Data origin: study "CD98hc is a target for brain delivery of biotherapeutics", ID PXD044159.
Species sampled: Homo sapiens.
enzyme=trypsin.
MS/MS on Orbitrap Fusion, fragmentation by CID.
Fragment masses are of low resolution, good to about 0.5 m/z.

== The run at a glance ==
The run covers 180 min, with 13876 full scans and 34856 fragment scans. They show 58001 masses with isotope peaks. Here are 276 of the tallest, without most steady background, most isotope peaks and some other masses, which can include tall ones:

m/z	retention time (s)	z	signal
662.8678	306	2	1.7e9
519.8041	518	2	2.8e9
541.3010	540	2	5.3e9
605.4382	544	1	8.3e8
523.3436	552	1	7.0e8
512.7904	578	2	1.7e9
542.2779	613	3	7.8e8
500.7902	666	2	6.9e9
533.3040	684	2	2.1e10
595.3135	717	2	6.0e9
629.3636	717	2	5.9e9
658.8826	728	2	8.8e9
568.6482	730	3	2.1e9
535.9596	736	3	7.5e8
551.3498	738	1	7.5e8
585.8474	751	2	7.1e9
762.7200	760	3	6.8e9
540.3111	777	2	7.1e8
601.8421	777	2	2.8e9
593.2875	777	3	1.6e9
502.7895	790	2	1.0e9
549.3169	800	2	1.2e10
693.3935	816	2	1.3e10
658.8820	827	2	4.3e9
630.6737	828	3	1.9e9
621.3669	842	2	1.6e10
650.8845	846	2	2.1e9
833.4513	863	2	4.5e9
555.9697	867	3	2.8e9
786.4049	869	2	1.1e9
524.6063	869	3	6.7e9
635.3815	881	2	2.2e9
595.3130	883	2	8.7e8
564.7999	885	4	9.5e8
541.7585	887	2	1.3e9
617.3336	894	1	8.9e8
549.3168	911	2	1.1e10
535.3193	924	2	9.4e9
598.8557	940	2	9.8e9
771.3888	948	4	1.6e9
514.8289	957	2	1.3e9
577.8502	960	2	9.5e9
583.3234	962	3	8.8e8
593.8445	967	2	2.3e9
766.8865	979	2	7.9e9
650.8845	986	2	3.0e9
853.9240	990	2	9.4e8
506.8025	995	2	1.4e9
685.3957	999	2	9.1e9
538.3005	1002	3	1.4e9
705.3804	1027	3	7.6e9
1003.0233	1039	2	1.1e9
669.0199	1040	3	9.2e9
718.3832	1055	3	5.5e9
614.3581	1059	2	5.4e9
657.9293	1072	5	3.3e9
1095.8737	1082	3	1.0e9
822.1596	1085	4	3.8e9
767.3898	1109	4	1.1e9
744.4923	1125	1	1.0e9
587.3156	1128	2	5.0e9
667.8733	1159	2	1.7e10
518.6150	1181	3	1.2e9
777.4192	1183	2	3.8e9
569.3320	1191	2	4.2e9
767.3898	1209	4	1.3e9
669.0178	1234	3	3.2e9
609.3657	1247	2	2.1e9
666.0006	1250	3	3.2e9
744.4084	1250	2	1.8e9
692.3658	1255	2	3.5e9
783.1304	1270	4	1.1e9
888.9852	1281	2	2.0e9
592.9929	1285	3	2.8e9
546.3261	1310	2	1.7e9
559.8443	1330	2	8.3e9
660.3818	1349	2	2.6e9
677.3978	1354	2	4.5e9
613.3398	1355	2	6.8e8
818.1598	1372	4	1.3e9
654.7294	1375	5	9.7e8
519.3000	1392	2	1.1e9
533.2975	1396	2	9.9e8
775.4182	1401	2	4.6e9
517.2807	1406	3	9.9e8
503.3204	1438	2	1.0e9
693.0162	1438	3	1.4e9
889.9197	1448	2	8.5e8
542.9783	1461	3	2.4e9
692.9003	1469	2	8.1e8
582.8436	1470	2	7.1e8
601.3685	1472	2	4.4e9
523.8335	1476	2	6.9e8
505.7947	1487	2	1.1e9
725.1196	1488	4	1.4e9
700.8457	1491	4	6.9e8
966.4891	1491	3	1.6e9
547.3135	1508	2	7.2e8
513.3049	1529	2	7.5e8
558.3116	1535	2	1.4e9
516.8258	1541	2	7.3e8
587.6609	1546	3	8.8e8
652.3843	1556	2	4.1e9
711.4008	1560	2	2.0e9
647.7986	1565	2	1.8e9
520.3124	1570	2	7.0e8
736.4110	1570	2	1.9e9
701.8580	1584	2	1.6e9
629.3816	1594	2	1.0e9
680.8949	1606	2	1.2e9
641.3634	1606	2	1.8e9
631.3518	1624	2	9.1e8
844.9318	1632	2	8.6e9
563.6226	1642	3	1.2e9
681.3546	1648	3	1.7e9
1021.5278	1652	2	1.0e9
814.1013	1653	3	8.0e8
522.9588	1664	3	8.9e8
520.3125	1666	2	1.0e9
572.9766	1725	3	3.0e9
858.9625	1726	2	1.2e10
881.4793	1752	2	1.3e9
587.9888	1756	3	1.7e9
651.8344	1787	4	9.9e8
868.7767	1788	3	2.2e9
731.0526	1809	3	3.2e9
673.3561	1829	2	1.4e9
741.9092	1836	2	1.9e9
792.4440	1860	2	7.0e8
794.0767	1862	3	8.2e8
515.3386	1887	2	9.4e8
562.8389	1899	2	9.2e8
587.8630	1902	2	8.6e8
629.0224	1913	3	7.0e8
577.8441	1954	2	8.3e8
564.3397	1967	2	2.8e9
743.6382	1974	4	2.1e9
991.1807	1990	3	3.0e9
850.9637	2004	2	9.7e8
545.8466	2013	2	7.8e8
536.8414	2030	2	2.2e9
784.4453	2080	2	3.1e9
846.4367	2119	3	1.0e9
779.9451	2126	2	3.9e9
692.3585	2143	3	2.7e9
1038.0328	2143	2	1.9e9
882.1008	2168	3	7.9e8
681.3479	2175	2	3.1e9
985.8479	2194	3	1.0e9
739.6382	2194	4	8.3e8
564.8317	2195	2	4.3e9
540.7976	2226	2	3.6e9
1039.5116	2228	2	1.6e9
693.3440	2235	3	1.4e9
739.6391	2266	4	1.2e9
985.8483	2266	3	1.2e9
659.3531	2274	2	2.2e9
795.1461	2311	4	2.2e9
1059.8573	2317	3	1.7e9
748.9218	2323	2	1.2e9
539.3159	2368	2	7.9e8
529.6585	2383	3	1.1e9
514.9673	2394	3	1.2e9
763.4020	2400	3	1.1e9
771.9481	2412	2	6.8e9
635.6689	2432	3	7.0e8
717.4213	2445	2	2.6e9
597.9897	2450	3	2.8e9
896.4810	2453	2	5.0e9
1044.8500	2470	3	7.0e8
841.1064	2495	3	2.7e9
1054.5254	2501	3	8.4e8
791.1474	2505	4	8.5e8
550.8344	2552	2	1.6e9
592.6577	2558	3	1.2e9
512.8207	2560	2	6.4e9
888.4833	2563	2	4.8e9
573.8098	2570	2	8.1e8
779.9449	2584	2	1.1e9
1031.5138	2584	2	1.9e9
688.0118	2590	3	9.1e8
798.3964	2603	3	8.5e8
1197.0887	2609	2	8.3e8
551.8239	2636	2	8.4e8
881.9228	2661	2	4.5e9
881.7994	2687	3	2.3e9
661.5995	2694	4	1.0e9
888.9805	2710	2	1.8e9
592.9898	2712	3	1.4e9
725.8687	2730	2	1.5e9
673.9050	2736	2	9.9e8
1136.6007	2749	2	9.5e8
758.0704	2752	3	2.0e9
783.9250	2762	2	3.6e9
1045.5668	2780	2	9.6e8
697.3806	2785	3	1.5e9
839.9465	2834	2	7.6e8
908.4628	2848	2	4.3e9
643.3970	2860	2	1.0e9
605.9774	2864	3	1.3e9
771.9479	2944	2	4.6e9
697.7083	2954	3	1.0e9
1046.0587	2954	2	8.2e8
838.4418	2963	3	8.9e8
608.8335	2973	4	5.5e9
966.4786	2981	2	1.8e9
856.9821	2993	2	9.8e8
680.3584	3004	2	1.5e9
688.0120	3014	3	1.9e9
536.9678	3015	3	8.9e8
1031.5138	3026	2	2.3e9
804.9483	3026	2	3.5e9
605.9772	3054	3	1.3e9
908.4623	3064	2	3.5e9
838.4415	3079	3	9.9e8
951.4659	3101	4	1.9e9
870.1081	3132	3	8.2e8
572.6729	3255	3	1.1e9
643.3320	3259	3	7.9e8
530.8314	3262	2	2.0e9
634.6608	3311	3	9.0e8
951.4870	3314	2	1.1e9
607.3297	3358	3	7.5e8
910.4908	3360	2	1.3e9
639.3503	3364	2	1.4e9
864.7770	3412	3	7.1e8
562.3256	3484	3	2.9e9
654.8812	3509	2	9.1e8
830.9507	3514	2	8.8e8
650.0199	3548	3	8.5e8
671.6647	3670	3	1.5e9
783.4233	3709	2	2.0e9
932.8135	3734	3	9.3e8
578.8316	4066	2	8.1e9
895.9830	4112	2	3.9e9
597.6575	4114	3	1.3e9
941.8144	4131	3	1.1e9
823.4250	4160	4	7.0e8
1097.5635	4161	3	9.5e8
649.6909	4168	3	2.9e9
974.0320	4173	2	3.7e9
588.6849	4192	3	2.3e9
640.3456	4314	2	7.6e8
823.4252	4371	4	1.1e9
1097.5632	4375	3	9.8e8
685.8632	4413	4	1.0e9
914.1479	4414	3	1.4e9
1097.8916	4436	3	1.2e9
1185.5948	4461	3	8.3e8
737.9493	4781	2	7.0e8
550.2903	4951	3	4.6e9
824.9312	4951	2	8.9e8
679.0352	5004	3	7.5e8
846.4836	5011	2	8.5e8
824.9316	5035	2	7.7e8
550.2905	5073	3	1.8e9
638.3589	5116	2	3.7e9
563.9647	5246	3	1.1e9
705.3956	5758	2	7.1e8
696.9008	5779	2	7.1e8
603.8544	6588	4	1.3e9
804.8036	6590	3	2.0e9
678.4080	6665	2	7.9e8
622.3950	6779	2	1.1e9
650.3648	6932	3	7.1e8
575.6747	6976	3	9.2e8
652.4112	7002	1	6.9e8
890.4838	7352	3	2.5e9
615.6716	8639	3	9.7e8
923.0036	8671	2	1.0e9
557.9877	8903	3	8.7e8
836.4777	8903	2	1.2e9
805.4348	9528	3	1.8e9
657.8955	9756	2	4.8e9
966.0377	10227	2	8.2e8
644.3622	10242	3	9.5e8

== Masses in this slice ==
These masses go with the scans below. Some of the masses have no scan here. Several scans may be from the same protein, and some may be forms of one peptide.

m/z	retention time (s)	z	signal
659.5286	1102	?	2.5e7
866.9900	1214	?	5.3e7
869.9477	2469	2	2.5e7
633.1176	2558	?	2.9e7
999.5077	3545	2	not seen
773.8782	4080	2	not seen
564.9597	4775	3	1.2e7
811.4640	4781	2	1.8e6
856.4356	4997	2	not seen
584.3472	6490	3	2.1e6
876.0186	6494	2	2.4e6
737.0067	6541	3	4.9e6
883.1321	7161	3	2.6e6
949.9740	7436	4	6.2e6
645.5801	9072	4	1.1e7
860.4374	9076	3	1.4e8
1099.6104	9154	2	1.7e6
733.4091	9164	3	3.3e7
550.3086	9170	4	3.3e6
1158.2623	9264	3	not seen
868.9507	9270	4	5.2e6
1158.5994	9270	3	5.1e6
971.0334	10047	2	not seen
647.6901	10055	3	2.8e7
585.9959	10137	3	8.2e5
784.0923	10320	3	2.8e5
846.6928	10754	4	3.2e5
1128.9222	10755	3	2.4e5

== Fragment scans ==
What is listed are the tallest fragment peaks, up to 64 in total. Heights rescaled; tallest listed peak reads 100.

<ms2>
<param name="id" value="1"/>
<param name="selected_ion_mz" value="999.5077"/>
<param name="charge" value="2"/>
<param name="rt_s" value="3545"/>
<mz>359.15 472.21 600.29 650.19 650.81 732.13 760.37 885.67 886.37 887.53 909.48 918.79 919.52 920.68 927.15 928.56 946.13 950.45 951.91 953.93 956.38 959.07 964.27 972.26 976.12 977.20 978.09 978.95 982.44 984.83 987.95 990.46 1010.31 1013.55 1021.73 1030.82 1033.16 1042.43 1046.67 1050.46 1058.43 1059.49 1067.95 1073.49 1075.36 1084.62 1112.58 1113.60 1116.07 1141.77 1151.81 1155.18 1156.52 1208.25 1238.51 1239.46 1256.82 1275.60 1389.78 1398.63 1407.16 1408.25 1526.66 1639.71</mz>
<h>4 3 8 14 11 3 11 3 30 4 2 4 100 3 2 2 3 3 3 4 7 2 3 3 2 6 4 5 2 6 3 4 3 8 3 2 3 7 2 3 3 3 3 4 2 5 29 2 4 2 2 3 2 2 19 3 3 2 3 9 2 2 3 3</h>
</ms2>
Marked peaks: b1 (359.15) | b2 (472.21) | b3 (600.29) | b4 (760.37) | y7 (886.37) | y7 M+1 (887.53) | a6 (928.56) | b6 (956.38) | precursor-H2O^2+ (990.46) | b7 (1013.55) | y9 (1042.43) | b8 (1112.58) | b8 M+1 (1113.60) | y11 (1238.51) | y11 M+1 (1239.46) | y12 (1398.63) | y13 (1526.66) | y14 (1639.71)
Hits:
1) (+229.16)-ELQC(+57.02)PVGVPC(+57.02)QQTPR, 99%
Source protein: Neurogenic locus notch homolog protein 3 (NOTCH3, Q9UM47)

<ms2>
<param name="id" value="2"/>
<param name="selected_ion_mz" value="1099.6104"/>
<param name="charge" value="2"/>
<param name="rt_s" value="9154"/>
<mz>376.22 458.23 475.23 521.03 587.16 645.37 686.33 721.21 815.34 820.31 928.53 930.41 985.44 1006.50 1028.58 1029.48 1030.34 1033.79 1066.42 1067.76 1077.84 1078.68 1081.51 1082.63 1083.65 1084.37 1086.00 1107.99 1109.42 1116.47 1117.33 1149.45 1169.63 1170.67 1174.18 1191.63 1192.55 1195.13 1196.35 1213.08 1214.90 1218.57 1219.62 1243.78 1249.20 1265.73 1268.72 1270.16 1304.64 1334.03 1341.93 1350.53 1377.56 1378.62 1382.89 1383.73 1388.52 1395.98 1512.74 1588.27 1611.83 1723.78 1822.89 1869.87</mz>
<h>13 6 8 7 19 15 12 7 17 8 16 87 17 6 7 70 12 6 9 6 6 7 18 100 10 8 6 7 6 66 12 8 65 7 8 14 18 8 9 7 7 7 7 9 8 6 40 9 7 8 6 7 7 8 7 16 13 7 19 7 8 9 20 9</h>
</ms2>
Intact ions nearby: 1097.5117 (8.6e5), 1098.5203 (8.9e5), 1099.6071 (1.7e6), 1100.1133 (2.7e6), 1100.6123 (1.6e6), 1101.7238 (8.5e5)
Marked peaks: y1 (376.22) | y2 (475.23) | b3 (587.16) | y4 (645.37) | b4 (686.33) | b5 (815.34) | y6 (928.53) | b6 (930.41) | y7 (985.44) | b7 (1029.48) | b7 M+1 (1030.34) | y8 (1082.63) | y8 M+1 (1083.65) | b8 (1116.47) | b8 M+1 (1117.33) | y9 (1169.63) | y9 M+1 (1170.67) | y10 (1268.72) | y11 (1383.73) | y12 (1512.74) | y13 (1611.83) | b14 (1723.78) | b15 (1822.89) | y15 (1869.87)
Hits:
1) (+229.16)-VEEVEDVSPGPWGLVK(+229.16), 99%
Source protein: Synemin (SYNM, O15061)

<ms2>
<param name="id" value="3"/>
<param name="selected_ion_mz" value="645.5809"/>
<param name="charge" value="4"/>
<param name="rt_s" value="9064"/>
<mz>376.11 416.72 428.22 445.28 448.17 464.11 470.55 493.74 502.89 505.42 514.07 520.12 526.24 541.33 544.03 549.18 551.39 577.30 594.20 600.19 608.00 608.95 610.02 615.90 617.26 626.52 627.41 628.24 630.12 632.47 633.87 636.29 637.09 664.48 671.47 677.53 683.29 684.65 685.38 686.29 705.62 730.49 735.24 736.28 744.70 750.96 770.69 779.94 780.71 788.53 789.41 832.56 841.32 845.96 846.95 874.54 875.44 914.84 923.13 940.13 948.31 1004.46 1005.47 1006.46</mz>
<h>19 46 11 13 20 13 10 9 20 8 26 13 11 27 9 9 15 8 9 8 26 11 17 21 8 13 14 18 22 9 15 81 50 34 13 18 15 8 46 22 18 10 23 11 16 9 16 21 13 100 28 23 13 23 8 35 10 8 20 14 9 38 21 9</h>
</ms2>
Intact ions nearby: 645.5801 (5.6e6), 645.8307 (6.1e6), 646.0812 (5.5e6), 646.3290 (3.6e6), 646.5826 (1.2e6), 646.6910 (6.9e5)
Marked peaks: b6^2+ (416.72) | b2 (428.22) | y4 (448.17) | b3 (541.33) | y5 (549.18) | y6 (636.29) | b11^2+ (664.48) | y12^2+ (683.29) | b5 (685.38) | b5 M+1 (686.29) | y7 (735.24) | y7 M+1 (736.28) | y14^2+ (788.53) | b6 (832.56) | y15^2+ (845.96) | y16^2+ (874.54) | b15^2+ (923.13) | b8 (1004.46) | b8 M+1 (1005.47)
Hits:
1) (+229.16)-VVISGFGDPLIC(+57.02)DNQVSTGDTR, 99%
Source protein: Agrin (AGRN, O00468)

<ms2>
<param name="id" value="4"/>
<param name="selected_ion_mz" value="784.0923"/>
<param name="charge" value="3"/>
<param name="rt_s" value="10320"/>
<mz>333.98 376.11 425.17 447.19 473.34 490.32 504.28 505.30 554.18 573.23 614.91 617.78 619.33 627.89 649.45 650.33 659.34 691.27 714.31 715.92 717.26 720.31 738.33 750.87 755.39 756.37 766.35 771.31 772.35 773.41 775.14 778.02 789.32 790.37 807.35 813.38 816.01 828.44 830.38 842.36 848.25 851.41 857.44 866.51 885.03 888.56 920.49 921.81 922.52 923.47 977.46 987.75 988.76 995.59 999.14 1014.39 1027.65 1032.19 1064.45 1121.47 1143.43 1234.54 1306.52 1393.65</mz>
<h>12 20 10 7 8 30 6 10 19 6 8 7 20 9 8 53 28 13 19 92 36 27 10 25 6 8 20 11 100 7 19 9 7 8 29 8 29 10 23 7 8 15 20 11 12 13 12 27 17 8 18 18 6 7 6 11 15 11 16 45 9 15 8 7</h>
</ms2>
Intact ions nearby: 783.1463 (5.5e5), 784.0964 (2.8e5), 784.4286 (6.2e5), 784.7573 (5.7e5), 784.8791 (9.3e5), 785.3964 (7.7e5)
Marked peaks: y1 (376.11) | y2-NH3 (473.34) | y2 (490.32) | b8^2+ (573.23) | b9-H2O^2+ (614.91) | y3 (619.33) | b10-H2O^2+ (650.33) | b11^2+ (715.92) | y4 (720.31) | b5-H2O (738.33) | b5 (756.37) | b12^2+ (772.35) | precursor-H2O^3+ (778.02) | y5-NH3 (790.37) | y5 (807.35) | b13^2+ (816.01) | b14-H2O^2+ (857.44) | b14^2+ (866.51) | y6 (920.49)
Hits:
1) (+229.16)-DIQAVMEETAILSTENK(+229.16), 90%
Source protein: Nostrin (NOSTRIN, Q8IVI9)

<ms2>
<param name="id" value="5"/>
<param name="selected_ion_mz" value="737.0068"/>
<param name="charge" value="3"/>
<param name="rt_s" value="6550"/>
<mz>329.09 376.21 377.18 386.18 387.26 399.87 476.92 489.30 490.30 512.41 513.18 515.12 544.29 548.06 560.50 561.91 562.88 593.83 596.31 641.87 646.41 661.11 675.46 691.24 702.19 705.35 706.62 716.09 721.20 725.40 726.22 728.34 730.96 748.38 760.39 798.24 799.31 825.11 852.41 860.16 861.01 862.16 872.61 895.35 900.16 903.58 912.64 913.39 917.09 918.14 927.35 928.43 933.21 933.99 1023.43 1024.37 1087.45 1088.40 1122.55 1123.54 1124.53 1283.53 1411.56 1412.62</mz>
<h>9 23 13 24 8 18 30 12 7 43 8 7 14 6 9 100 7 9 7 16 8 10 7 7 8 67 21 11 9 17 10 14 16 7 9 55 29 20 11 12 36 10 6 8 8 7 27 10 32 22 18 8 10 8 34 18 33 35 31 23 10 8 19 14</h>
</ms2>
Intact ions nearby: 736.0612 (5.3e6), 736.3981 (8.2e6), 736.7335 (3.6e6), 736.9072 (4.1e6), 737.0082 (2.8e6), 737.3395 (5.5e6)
Marked peaks: y3 (329.09) | y4 (386.18) | y4 M+1 (387.26) | y8^2+ (399.87) | b8^2+ (512.41) | y5 (515.12) | y10^2+ (544.29) | b9^2+ (561.91) | y11^2+ (593.83) | b10^2+ (641.87) | b4 (691.24) | b11^2+ (706.62) | precursor-H2O^3+ (730.96) | b5 (748.38) | y8 (798.24) | y8 M+1 (799.31) | b6 (895.35) | b15-H2O^2+ (903.58) | b15^2+ (912.64) | y9 (927.35) | y9 M+1 (928.43) | b8 (1023.43) | b8 M+1 (1024.37) | y10 (1087.45) | b9 (1122.55) | b9 M+1 (1123.54) | b11 (1411.56) | b11 M+1 (1412.62)
Hits:
1) (+229.16)-GMLC(+57.02)GFGAVC(+57.02)EPN(+0.98)AEGPGR, 90%
Source protein: Agrin (AGRN, O00468)

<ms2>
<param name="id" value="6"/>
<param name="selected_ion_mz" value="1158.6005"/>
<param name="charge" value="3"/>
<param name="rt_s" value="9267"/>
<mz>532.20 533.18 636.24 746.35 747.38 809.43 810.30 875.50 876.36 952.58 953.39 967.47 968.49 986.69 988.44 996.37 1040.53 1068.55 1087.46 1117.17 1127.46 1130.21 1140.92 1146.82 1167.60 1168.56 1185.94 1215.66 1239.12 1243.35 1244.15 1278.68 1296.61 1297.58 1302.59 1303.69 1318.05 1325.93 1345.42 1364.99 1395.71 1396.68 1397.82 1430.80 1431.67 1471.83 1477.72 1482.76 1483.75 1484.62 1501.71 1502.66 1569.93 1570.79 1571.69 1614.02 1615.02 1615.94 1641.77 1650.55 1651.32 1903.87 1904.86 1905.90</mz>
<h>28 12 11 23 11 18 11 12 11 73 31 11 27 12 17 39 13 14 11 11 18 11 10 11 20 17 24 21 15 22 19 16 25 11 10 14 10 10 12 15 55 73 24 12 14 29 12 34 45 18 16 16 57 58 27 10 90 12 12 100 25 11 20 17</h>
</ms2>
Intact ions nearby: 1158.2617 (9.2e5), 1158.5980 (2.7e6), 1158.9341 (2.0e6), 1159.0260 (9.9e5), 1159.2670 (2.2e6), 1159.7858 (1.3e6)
Marked peaks: y5 (532.20) | y5 M+1 (533.18) | y7 (746.35) | y7 M+1 (747.38) | b6 (809.43) | b6 M+1 (810.30) | y8 or b16-H2O^2+ (875.50) | y18^2+ (952.58) | b8 (967.47) | b18^2+ (986.69) | y9 (988.44) | y19^2+ (996.37) | a9 (1040.53) | b9 (1068.55) | y10 (1087.46) | b10 (1167.60) | b10 M+1 (1168.56) | y11 (1215.66) | b23^2+ (1243.35) | b11-H2O (1278.68) | b11 (1296.61) | b11 M+1 (1297.58) | y12 (1302.59) | b12 (1395.71) | y28^2+ or y13 (1430.80) | b13 (1482.76) | y14-H2O (1483.75) | y14-H2O M+1 (1484.62) | y14 (1501.71) | y14 M+1 (1502.66) | b29-H2O^2+ or b14 (1569.93) | y18 (1903.87)
Hits:
1) (+229.16)-TPQGPVSATVEVSSPTGFAQSQVLEDVSQAAR picked at isotope +1, 80%
2) (+229.16)-TPQGPVSATVEVSSPTGFAQ(+0.98)SQVLEDVSQAAR, 5%
The extra dalton could be deamidation or an isotope peak.
Source protein: Synemin (SYNM, O15061)

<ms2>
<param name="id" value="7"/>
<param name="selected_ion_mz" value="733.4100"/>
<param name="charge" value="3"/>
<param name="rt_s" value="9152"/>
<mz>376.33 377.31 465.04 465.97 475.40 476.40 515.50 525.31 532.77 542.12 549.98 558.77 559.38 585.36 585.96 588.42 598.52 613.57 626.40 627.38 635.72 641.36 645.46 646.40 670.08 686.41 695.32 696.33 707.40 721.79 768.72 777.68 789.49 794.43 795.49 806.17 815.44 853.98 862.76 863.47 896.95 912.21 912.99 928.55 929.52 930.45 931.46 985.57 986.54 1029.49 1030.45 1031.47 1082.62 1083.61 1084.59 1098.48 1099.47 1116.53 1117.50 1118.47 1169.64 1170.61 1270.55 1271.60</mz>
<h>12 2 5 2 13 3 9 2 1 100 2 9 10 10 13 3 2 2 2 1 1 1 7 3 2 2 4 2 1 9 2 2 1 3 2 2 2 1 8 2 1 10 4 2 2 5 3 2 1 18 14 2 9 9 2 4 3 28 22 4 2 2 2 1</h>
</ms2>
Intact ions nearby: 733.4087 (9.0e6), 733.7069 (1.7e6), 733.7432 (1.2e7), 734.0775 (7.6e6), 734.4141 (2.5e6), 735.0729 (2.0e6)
Same neutral mass as scan 2, at another charge and at about the same time. Recurring here: that scan's b7, b8, y1, y2, y4, y6, y8 and y9.
Marked peaks: y1 (376.33) | y1 M+1 (377.31) | y2 (475.40) | y2 M+1 (476.40) | b7^2+ (515.50) | y8^2+ (542.12) | b8^2+ (558.77) | y9^2+ (585.36) | y3 (588.42) | y4 (645.46) | y4 M+1 (646.40) | b5 (815.44) | b15^2+ (912.21) | y6 (928.55) | b6 (930.45) | b6 M+1 (931.46) | b7 (1029.49) | b7 M+1 (1030.45) | y8 (1082.62) | b8-H2O (1098.48) | b8-H2O M+1 (1099.47) | b8 (1116.53) | b8 M+1 (1117.50) | y9 (1169.64) | y9 M+1 (1170.61)
Hits:
1) (+229.16)-VEEVEDVSPGPWGLVK(+229.16), 99%
Source protein: Synemin (SYNM, O15061)

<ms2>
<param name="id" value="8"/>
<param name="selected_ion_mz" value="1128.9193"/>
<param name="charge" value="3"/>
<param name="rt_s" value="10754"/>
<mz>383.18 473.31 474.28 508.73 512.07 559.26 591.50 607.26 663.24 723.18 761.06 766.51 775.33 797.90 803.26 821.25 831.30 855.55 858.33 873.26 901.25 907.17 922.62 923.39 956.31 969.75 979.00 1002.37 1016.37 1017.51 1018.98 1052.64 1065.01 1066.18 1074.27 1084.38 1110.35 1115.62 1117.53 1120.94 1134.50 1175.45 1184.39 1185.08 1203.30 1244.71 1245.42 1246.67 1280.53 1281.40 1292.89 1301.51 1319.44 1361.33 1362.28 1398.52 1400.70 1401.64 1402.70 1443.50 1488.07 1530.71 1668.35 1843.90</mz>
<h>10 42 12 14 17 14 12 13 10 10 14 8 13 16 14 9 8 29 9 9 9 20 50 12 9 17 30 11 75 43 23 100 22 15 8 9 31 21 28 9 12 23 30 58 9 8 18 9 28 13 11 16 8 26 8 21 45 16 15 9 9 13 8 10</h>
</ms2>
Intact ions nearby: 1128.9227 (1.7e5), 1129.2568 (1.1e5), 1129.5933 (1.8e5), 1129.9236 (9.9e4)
Marked peaks: y2 (473.31) | y2 M+1 (474.28) | y7^2+ (508.73) | y8^2+ (559.26) | b14^2+ (858.33) | b15^2+ (922.62) | b16^2+ (979.00) | b7 (1002.37) | y7 (1016.37) | y7 M+1 (1017.51) | b17^2+ (1052.64) | b8 (1115.62) | y8 (1117.53) | b18^2+ (1134.50) | b19^2+ (1185.08) | b9 (1244.71) | y9 (1280.53) | y9 M+1 (1281.40) | b10 (1301.51) | b23^2+ (1398.52) | b11 (1400.70) | b11 M+1 (1401.64) | b15 (1843.90)
Hits:
1) (+229.16)-VFQGVLELEGVEGQELFYTPEMADPK(+229.16) picked at isotope +1, 90%
Source protein: Agrin (AGRN, O00468)

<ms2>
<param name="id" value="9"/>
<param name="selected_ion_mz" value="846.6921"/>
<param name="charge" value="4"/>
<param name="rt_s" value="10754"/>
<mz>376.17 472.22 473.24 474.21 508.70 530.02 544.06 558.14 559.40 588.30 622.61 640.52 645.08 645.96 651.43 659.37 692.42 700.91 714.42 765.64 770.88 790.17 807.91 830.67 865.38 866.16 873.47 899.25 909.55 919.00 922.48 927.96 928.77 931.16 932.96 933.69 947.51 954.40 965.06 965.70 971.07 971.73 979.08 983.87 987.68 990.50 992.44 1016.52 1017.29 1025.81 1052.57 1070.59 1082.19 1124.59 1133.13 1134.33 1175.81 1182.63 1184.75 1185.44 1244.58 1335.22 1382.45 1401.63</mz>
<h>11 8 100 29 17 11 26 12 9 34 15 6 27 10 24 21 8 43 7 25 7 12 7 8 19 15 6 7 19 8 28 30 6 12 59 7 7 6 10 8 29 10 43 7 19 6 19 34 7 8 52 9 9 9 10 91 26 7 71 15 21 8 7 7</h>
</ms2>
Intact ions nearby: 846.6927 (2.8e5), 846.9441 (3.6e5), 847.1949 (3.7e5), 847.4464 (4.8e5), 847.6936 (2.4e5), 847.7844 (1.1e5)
Marked peaks: y1 (376.17) | y2 (473.24) | y2 M+1 (474.21) | y7^2+ (508.70) | y8^2+ (559.40) | y3 (588.30) | b10^2+ (651.43) | y4 (659.37) | b11^2+ (700.91) | y10^2+ (714.42) | y11^2+ (770.88) | b6 (873.47) | y13^2+ (899.25) | y14-H2O^2+ (919.00) | b15^2+ (922.48) | y14^2+ (927.96) | b16^2+ (979.08) | y15^2+ (992.44) | y7 (1016.52) | b17^2+ (1052.57) | y17^2+ (1070.59) | b18^2+ (1134.33) | b19-H2O^2+ (1175.81) | y19-H2O^2+ (1182.63) | b19^2+ (1184.75) | b9 (1244.58)
Hits:
1) (+229.16)-VFQGVLELEGVEGQELFYTPEMADPK(+229.16), 99%
Source protein: Agrin (AGRN, O00468)

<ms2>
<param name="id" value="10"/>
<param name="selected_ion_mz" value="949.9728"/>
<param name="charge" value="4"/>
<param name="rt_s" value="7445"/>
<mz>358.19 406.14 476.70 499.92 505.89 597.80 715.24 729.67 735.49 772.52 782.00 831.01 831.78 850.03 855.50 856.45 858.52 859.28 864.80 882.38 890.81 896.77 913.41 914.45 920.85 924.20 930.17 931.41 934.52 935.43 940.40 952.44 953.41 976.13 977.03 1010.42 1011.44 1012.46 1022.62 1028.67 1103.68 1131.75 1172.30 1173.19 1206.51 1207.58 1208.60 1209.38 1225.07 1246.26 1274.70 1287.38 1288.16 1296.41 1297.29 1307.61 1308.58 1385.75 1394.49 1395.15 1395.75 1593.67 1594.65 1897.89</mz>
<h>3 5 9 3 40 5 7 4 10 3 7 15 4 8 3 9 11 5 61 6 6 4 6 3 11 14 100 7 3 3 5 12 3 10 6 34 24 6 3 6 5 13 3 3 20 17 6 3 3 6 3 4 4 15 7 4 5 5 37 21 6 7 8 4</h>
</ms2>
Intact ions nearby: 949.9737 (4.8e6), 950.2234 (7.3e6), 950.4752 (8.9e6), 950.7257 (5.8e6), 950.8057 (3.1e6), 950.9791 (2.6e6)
Marked peaks: y3 (406.14) | y9^2+ (505.89) | y18^3+ (735.49) | b17^3+ (831.01) | y21^3+ (850.03) | b18-H2O^3+ (858.52) | b18^3+ (864.80) | y8 (913.41) | y8 M+1 (914.45) | y17^2+ (924.20) | b20^3+ (930.17) | y23^3+ (952.44) | b12^2+ (976.13) | y9 (1010.42) | y9 M+1 (1011.44) | b15^2+ (1103.68) | b16^2+ (1172.30) | y11 (1206.51) | y11 M+1 (1207.58) | b18^2+ (1296.41) | y12 (1307.61) | b20^2+ (1394.49) | b11 (1593.67) | b11 M+1 (1594.65)
Hits:
1) (+229.16)-NLEEVEFC(+57.02)VEDK(+229.16)PGTHFTPVPPTPPDAC(+57.02)R, 99%
Source protein: Agrin (AGRN, O00468)

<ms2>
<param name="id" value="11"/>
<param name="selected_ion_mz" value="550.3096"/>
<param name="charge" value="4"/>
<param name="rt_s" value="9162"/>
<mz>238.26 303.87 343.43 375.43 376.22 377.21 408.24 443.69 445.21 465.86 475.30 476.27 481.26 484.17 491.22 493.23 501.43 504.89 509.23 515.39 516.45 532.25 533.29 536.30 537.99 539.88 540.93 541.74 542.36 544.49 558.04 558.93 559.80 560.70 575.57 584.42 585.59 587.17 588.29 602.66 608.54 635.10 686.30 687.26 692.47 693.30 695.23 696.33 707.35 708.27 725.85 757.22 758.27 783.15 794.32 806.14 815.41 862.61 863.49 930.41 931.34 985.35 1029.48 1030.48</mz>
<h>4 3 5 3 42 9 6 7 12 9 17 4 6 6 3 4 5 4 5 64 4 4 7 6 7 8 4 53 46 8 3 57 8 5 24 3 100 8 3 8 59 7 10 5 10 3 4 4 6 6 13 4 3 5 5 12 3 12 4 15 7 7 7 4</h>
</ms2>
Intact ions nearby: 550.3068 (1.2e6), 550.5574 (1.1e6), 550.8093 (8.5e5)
Same neutral mass as scan 7, in a different charge state and at about the same time. Recurring here: that scan's b6, b7, b7^2+, b8^2+, y1, y2, y8^2+ and y9^2+.
Marked peaks: y1 (376.22) | y1 M+1 (377.21) | b6^2+ (465.86) | y2 (475.30) | y2 M+1 (476.27) | b7^2+ (515.39) | y8^2+ (541.74) | b8^2+ (558.93) | y9^2+ (585.59) | b3 (587.17) | b4 (686.30) | b4 M+1 (687.26) | y11^2+ (692.47) | b13^2+ (806.14) | b5 (815.41) | b14^2+ (862.61) | b6 (930.41) | b6 M+1 (931.34) | b7 (1029.48) | b7 M+1 (1030.48)
Hits:
1) (+229.16)-VEEVEDVSPGPWGLVK(+229.16), 99%
Source protein: Synemin (SYNM, O15061)

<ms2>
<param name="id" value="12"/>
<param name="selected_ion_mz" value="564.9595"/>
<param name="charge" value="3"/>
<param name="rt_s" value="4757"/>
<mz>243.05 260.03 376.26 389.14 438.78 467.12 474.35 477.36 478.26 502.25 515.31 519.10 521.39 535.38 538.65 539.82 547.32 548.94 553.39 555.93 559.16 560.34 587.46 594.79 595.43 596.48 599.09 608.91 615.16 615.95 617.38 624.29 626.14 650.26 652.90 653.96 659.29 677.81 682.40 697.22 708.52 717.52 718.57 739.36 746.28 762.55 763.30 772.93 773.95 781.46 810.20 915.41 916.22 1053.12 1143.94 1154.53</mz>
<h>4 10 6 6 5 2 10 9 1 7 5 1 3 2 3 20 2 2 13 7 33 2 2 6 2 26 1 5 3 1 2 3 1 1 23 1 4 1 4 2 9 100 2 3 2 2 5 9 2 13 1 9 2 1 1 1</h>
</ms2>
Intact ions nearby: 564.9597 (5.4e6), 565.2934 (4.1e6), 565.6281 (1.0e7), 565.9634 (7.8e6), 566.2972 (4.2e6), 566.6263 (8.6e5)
Marked peaks: b2-NH3 (243.05) | b2 (260.03) | y1 (376.26) | b3 (389.14) | y5^2+ (438.78) | y6^2+ (474.35) | y2 (477.36) | y2 M+1 (478.26) | b4 (502.25) | y11^3+ (521.39) | b9^2+ (535.38) | y7^2+ (539.82) | precursor-H2O^3+ (559.16) | y8^2+ (596.48) | b10^2+ (608.91) | y3 (624.29) | y9^2+ (652.90) | b11^2+ (659.29) | y10-H2O^2+ (708.52) | y10^2+ (717.52) | y4 (739.36) | y11^2+ (781.46)
Hits:
1) MQELLMAHDFTK(+229.16), 99%
Source protein: EH domain-containing protein 2 (EHD2, Q9NZN4)

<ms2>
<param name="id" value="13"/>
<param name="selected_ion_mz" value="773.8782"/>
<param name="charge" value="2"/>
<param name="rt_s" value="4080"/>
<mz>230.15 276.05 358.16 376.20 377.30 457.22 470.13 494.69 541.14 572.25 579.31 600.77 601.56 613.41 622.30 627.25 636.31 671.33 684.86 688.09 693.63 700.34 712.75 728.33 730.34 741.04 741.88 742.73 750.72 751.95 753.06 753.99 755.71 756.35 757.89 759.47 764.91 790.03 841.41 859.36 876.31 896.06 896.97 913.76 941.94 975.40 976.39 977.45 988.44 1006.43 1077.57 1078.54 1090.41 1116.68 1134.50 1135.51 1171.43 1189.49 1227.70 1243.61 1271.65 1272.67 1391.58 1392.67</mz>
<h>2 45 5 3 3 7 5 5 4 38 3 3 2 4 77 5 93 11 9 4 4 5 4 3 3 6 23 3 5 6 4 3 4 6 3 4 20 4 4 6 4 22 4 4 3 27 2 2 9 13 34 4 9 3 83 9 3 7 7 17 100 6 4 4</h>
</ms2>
Marked peaks: y2 (276.05) | b1 (358.16) | b2 (457.22) | y4 (470.13) | y5 (541.14) | b3 (572.25) | b10^2+ (636.31) | b4 (671.33) | b11^2+ (684.86) | precursor-H2O^2+ (764.91) | b6-H2O (841.41) | b6 (859.36) | y8 (876.31) | y9 (975.40) | y9 M+1 (976.39) | b7-H2O (988.44) | b7 (1006.43) | b8 (1077.57) | b8 M+1 (1078.54) | y10 (1090.41) | b9-H2O (1116.68) | b9 (1134.50) | b9 M+1 (1135.51) | y11-H2O (1171.43) | y11 (1189.49) | a10 (1243.61) | b10 (1271.65) | b10 M+1 (1272.67)
Hits:
1) (+229.16)-QVDVTSFAGHPC(+57.02), 99%
Source protein: Agrin (AGRN, O00468)

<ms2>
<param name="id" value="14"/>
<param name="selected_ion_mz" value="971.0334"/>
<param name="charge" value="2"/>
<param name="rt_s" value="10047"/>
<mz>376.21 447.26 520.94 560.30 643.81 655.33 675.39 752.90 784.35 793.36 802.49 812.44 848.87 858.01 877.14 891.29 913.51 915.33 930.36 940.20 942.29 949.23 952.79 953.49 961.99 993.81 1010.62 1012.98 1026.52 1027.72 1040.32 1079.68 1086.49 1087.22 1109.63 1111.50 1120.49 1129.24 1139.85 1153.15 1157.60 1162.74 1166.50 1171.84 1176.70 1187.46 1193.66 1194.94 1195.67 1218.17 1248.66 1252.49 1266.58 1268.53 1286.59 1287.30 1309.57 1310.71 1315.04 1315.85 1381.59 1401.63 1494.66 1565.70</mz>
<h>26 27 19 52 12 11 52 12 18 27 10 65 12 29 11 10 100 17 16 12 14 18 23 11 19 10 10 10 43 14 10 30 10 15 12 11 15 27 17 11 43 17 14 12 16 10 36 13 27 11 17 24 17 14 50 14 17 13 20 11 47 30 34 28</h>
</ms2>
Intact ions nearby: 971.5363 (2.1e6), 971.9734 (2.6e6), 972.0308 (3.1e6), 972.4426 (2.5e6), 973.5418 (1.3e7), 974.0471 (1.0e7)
Marked peaks: y1 (376.21) | y2 (447.26) | y3 (560.30) | y9^2+ (643.81) | b6 (655.33) | y4 (675.39) | b7 (784.35) | y12^2+ (793.36) | y5 (812.44) | y13^2+ (858.01) | y6 (913.51) | b8 (915.33) | precursor-H2O^2+ (961.99) | y7 (1026.52) | y7 M+1 (1027.72) | b10-H2O (1111.50) | y8 (1157.60) | b11 (1266.58) | y9 (1286.59) | b12 (1381.59) | y10 (1401.63) | b13 (1494.66) | b14 (1565.70)
Hits:
1) LLEALDEMLTHDIAK(+229.16), 99%
Source protein: EH domain-containing protein 2 (EHD2, Q9NZN4)

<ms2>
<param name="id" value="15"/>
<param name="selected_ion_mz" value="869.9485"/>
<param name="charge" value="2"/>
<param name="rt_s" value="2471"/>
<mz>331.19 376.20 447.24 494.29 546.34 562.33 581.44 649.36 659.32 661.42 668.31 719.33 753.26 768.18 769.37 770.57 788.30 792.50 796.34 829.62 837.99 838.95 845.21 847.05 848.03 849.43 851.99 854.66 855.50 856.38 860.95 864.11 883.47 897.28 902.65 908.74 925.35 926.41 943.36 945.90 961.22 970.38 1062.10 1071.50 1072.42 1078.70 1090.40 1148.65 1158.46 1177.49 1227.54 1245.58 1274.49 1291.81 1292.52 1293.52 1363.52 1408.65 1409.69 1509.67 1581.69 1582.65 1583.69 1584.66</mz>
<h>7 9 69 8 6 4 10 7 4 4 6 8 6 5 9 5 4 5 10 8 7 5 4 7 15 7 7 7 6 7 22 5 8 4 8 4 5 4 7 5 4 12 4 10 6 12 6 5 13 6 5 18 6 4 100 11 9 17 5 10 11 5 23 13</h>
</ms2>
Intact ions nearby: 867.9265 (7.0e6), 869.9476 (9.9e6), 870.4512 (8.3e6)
Marked peaks: b1 (331.19) | y1 (376.20) | y2 (447.24) | b2 (494.29) | y3 (562.33) | b3 (581.44) | y4 (649.36) | b4 (668.31) | b5 (769.37) | b5 M+1 (770.57) | y5 (796.34) | b6 (856.38) | precursor-H2O^2+ (860.95) | y6 (883.47) | b7-H2O (925.35) | b7 (943.36) | y7 (970.38) | y8 (1071.50) | b8 (1090.40) | y9 (1158.46) | b9 (1177.49) | y10-H2O (1227.54) | y10 (1245.58) | b10-H2O (1274.49) | b10 (1292.52) | b10 M+1 (1293.52) | b11 (1363.52) | y11 (1408.65) | y11 M+1 (1409.69)
Hits:
1) (+229.16)-TYSSTSSFSDAK(+229.16), 99%
Source protein: Nostrin (NOSTRIN, Q8IVI9)

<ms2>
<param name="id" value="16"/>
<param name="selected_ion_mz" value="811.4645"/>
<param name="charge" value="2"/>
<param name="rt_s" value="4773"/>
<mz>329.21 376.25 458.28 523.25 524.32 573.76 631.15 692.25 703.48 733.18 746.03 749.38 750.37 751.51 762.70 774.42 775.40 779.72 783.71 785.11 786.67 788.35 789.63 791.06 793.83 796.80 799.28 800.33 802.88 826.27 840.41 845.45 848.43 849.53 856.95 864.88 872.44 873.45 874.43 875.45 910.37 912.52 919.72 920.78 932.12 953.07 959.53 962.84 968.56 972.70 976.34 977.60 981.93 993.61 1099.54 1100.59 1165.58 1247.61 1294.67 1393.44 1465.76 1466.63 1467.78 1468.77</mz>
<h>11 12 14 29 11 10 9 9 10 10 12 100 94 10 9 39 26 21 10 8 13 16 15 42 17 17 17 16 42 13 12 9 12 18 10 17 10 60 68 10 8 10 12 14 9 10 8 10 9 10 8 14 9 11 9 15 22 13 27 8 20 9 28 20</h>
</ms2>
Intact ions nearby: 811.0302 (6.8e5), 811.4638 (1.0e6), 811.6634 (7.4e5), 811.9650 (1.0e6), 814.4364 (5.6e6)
Marked peaks: b1 (329.21) | y1 (376.25) | b2 (458.28) | y2 (523.25) | y2 M+1 (524.32) | b5 (703.48) | y4 (749.38) | b6 (774.42) | precursor-H2O^2+ (802.88) | y5 (848.43) | b7 (873.45) | y6 (919.72) | y7-NH3 (959.53) | y7 (976.34) | b9 (1099.54)
Hits:
1) (+229.16)-VESTGAVPEFK(+229.16), 99%
Source protein: Hydroxysteroid dehydrogenase-like protein 2 (HSDL2, Q6YN16)

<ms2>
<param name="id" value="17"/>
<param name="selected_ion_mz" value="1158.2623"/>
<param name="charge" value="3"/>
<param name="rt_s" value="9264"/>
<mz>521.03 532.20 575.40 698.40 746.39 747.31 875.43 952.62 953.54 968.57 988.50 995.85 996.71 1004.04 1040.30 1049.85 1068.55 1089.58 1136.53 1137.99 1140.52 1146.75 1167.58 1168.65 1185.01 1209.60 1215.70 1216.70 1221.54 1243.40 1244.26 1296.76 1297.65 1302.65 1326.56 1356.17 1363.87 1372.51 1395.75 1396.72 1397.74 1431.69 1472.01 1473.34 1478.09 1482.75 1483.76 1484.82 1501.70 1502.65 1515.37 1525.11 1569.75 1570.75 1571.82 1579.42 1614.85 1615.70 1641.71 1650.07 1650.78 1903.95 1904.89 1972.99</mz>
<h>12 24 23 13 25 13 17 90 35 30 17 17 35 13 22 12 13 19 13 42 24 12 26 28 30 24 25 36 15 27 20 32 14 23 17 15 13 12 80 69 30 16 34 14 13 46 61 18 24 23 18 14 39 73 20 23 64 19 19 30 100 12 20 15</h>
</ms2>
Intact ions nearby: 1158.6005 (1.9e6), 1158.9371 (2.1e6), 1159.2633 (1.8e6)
Marked peaks: y5 (532.20) | b12^2+ (698.40) | y7 (746.39) | y7 M+1 (747.31) | y8 (875.43) | y18^2+ (952.62) | y9 (988.50) | y19^2+ (995.85) | b9 (1068.55) | b10 (1167.58) | y11 (1215.70) | b23^2+ (1243.40) | b11 (1296.76) | b11 M+1 (1297.65) | y12 (1302.65) | b12 (1395.75) | b12 M+1 (1396.72) | b13 (1482.75) | y14 (1501.70) | y14 M+1 (1502.65) | b14 (1569.75) | b31^2+ (1650.07) | y18 (1903.95) | y19-H2O (1972.99)
Hits:
1) (+229.16)-TPQGPVSATVEVSSPTGFAQSQVLEDVSQAAR, 90%
Source protein: Synemin (SYNM, O15061)

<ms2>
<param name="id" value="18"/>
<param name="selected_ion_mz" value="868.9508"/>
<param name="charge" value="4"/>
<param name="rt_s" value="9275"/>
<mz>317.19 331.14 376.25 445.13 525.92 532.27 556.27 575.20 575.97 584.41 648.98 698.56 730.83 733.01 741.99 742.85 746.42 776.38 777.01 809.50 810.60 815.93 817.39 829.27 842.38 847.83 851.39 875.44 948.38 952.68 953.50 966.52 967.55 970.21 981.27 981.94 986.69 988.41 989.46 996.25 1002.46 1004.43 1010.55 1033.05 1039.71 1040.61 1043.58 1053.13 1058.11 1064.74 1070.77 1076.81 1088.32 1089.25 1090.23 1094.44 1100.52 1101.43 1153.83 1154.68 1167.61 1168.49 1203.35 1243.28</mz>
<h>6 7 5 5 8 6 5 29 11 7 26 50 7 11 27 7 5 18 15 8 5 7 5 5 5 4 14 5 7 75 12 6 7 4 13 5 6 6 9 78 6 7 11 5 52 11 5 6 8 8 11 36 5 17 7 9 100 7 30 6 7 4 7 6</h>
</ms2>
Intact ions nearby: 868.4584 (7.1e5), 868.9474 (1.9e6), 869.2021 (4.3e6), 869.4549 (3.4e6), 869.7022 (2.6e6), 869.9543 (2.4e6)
Same neutral mass as scan 17, at another charge and at about the same time. Recurring here: that scan's b12^2+, b23^2+, y5, y7, y8, y9, y18^2+ and y19^2+.
Marked peaks: y3 (317.19) | b1 (331.14) | y4 (445.13) | y5 (532.27) | b3 (556.27) | b11^2+ (648.98) | b12^2+ (698.56) | b13^2+ (741.99) | y7 (746.42) | b6 (809.50) | b6 M+1 (810.60) | y8 (875.44) | y18^2+ (952.68) | b8 (967.55) | b18^2+ (986.69) | y9 (988.41) | y19^2+ (996.25) | y20^2+ (1039.71) | y21^2+ (1089.25) | y22^2+ (1153.83) | b10 (1167.61) | b10 M+1 (1168.49) | y23^2+ (1203.35) | b23^2+ (1243.28)
Hits:
1) (+229.16)-TPQGPVSATVEVSSPTGFAQSQVLEDVSQAAR, 99%
Source protein: Synemin (SYNM, O15061)

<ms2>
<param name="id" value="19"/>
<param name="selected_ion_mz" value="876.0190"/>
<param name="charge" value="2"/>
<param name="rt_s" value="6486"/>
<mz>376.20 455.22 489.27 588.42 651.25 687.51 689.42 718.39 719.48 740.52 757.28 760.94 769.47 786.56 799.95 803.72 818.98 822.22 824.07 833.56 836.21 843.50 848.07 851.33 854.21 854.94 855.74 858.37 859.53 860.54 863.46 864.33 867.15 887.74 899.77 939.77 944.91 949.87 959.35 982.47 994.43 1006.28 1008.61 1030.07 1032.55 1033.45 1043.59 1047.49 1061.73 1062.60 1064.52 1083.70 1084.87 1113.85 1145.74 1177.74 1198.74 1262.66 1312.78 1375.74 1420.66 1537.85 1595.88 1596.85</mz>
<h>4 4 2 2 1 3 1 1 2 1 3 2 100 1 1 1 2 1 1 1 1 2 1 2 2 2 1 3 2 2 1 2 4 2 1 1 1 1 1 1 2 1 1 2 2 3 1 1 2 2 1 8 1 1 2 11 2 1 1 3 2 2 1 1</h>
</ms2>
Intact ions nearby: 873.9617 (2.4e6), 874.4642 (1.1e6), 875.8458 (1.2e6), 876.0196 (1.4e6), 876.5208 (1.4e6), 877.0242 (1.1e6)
Marked peaks: y1 (376.20) | y3 (588.42) | y4 (687.51) | y12^2+ (769.47) | precursor-H2O^2+ (867.15) | y8 (1083.70) | y8 M+1 (1084.87) | y9 (1198.74) | b13 (1375.74)
Hits:
1) NVPQNDPVTVVVLK(+229.16), 99%
Source protein: Myeloid cell nuclear differentiation antigen (MNDA, P41218)

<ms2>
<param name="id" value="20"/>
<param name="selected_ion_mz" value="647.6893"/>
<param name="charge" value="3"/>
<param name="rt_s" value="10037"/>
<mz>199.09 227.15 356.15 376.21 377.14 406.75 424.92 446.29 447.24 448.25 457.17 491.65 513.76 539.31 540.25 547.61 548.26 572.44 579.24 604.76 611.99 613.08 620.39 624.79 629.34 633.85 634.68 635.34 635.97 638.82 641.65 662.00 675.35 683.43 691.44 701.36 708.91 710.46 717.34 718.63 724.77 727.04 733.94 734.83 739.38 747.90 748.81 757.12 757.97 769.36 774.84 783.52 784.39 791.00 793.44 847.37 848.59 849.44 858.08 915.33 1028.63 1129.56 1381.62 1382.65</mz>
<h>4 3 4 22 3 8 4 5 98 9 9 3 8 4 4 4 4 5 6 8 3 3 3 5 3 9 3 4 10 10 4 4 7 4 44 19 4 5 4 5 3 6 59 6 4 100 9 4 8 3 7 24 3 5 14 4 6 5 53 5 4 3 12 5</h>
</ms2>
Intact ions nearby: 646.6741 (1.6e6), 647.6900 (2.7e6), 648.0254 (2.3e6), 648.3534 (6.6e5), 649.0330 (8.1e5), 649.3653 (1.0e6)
Same neutral mass as scan 14, in a different charge state and at about the same time. Recurring here: that scan's b8, b12, y1, y2, y4, y12^2+ and y13^2+.
Marked peaks: a2 (199.09) | b2 (227.15) | b3 (356.15) | y1 (376.21) | y1 M+1 (377.14) | y5^2+ (406.75) | y2 (447.24) | y2 M+1 (448.25) | y6^2+ (457.17) | y7^2+ (513.76) | b5 (540.25) | y8^2+ (579.24) | b11^2+ (633.85) | y4 (675.35) | b12^2+ (691.44) | y10^2+ (701.36) | b13^2+ (747.90) | y11^2+ (757.97) | b14^2+ (783.52) | y12^2+ (793.44) | y13^2+ (858.08) | b8 (915.33) | b9 (1028.63) | b10 (1129.56) | b12 (1381.62) | b12 M+1 (1382.65)
Hits:
1) LLEALDEMLTHDIAK(+229.16), 99%
Source protein: EH domain-containing protein 2 (EHD2, Q9NZN4)

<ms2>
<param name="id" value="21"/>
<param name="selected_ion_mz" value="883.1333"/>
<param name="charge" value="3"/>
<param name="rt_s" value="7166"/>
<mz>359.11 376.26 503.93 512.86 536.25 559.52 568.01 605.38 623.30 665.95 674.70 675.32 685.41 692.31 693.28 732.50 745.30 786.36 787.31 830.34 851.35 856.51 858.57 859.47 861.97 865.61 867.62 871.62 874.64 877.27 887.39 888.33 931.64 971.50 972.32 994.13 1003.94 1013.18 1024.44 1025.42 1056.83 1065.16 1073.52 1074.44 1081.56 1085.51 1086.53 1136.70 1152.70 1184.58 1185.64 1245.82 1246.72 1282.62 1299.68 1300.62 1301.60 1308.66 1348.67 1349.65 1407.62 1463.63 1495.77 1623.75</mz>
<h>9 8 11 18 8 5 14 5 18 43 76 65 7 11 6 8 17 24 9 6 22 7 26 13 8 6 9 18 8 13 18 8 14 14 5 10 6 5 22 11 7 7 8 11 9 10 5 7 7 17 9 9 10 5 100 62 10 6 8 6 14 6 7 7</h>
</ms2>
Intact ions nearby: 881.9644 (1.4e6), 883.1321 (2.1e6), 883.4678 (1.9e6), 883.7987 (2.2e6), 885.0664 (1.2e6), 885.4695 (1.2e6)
Marked peaks: y1-NH3 (359.11) | y1 (376.26) | y6^2+ (512.86) | y2 (536.25) | y12^3+ (559.52) | y3-H2O (605.38) | y3 (623.30) | y9-H2O^2+ (665.95) | y9^2+ (674.70) | y10^2+ (732.50) | b5 (745.30) | y4 (786.36) | y4 M+1 (787.31) | b6 (858.57) | b6 M+1 (859.47) | precursor-H2O^3+ (877.27) | y5 (887.39) | y5 M+1 (888.33) | b15^2+ (931.64) | b7 (971.50) | b7 M+1 (972.32) | b16-H2O^2+ (1003.94) | b16^2+ (1013.18) | y6 (1024.44) | y6 M+1 (1025.42) | b8 (1085.51) | b8 M+1 (1086.53) | b18^2+ (1136.70) | y7 (1152.70) | b9 (1184.58) | b9 M+1 (1185.64) | b10-NH3 (1282.62) | b10 (1299.68) | b10 M+1 (1300.62) | y9 (1348.67) | y9 M+1 (1349.65) | y10 (1463.63) | b12 (1495.77) | b13 (1623.75)
Hits:
1) (+229.16)-GTVEEILNVDPVQHTYSC(+57.02)K(+229.16), 99%
Source protein: Agrin (AGRN, O00468)

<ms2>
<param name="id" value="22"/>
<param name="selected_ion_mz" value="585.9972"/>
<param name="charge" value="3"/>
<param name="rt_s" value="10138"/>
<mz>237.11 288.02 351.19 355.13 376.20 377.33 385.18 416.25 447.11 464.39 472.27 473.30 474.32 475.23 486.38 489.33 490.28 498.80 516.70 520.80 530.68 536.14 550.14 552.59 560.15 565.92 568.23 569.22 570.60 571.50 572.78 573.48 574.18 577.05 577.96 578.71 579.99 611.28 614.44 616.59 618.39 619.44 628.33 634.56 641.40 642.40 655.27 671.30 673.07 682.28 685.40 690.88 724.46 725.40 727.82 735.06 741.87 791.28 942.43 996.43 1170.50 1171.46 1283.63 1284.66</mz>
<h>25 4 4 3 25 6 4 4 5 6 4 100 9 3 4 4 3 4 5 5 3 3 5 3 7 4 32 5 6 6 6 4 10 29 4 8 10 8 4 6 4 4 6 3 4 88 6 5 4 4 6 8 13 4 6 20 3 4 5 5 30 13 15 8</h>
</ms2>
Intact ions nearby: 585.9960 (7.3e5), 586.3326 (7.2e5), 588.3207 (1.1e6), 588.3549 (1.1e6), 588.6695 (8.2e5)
Marked peaks: y2^2+ (237.11) | b2 (288.02) | y4^2+ (351.19) | y1 (376.20) | y1 M+1 (377.33) | b3 (385.18) | y2 (473.30) | y2 M+1 (474.32) | y7^2+ (516.70) | y3-H2O (568.23) | y3-H2O M+1 (569.22) | y8^2+ (573.48) | precursor-H2O^3+ (579.99) | b5 (611.28) | b11^2+ (642.40) | b12^2+ (690.88) | b6 (724.46) | b6 M+1 (725.40) | y11^2+ (735.06) | b10 (1170.50) | b10 M+1 (1171.46) | b11 (1283.63) | b11 M+1 (1284.66)
Hits:
1) TWPLILDTDDLPK(+229.16), 99%
Source protein: Disco-interacting protein 2 homolog C (DIP2C, Q9Y2E4)

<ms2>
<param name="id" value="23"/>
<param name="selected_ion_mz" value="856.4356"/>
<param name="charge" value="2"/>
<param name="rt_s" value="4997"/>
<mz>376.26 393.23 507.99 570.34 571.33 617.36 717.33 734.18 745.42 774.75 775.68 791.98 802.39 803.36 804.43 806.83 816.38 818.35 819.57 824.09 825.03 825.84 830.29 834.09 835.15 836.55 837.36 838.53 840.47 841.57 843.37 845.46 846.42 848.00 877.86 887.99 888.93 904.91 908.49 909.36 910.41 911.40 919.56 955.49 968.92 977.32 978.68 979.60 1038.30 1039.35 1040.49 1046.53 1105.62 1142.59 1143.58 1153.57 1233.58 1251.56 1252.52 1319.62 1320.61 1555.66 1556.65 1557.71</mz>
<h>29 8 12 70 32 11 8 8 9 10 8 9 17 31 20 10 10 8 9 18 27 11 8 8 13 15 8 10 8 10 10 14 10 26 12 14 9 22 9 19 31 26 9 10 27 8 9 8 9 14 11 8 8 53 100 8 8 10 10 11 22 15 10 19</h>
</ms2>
Marked peaks: -
Hits: no peptide assigned

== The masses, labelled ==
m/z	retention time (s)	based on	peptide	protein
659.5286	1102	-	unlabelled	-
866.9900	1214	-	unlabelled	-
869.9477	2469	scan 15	(+229.16)-TYSSTSSFSDAK(+229.16)	NOSTRIN
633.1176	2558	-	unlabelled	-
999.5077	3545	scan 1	(+229.16)-ELQC(+57.02)PVGVPC(+57.02)QQTPR	NOTCH3
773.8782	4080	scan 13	(+229.16)-QVDVTSFAGHPC(+57.02)	AGRN
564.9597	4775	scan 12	MQELLMAHDFTK(+229.16)	EHD2
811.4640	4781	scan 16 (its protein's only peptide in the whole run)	(+229.16)-VESTGAVPEFK(+229.16)	HSDL2 (rests on one peptide)
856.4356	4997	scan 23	unlabelled	-
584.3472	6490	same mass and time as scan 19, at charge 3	NVPQNDPVTVVVLK(+229.16)	MNDA
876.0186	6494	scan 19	NVPQNDPVTVVVLK(+229.16)	MNDA
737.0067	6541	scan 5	(+229.16)-GMLC(+57.02)GFGAVC(+57.02)EPN(+0.98)AEGPGR	AGRN
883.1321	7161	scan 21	(+229.16)-GTVEEILNVDPVQHTYSC(+57.02)K(+229.16)	AGRN
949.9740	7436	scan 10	(+229.16)-NLEEVEFC(+57.02)VEDK(+229.16)PGTHFTPVPPTPPDAC(+57.02)R	AGRN
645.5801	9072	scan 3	(+229.16)-VVISGFGDPLIC(+57.02)DNQVSTGDTR	AGRN
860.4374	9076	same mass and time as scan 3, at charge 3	(+229.16)-VVISGFGDPLIC(+57.02)DNQVSTGDTR	AGRN
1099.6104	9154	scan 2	(+229.16)-VEEVEDVSPGPWGLVK(+229.16)	SYNM
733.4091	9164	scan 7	(+229.16)-VEEVEDVSPGPWGLVK(+229.16)	SYNM
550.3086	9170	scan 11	(+229.16)-VEEVEDVSPGPWGLVK(+229.16)	SYNM
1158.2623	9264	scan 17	(+229.16)-TPQGPVSATVEVSSPTGFAQSQVLEDVSQAAR	SYNM
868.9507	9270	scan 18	(+229.16)-TPQGPVSATVEVSSPTGFAQSQVLEDVSQAAR	SYNM
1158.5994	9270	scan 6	(+229.16)-TPQGPVSATVEVSSPTGFAQSQVLEDVSQAAR picked at isotope +1 (uncertain)	SYNM
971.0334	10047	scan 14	LLEALDEMLTHDIAK(+229.16)	EHD2
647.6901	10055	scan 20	LLEALDEMLTHDIAK(+229.16)	EHD2
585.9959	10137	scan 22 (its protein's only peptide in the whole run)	TWPLILDTDDLPK(+229.16)	DIP2C (rests on one peptide)
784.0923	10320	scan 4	(+229.16)-DIQAVMEETAILSTENK(+229.16)	NOSTRIN
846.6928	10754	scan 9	(+229.16)-VFQGVLELEGVEGQELFYTPEMADPK(+229.16)	AGRN
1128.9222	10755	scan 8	(+229.16)-VFQGVLELEGVEGQELFYTPEMADPK(+229.16) picked at isotope +1	AGRN

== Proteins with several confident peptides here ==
- Scans 2, 6, 7, 11, 17 and 18: 2 peptides of Synemin (SYNM, O15061). These scans cover residues 770-785 and 1094-1125 of its 1565 residues.
- Scans 3, 5, 8, 9, 10, 13 and 21: 6 peptides of Agrin (AGRN, O00468). These scans cover residues 49-67, 92-113, 145-192, 1133-1158 and 1811-1822 of its 2068 residues.
- Scans 4 and 15: 2 peptides of Nostrin (NOSTRIN, Q8IVI9). These scans cover residues 260-276 and 329-340 of its 506 residues.
- Scans 12, 14 and 20: 2 peptides of EH domain-containing protein 2 (EHD2, Q9NZN4). These scans cover residues 359-370 and 378-392 of its 543 residues.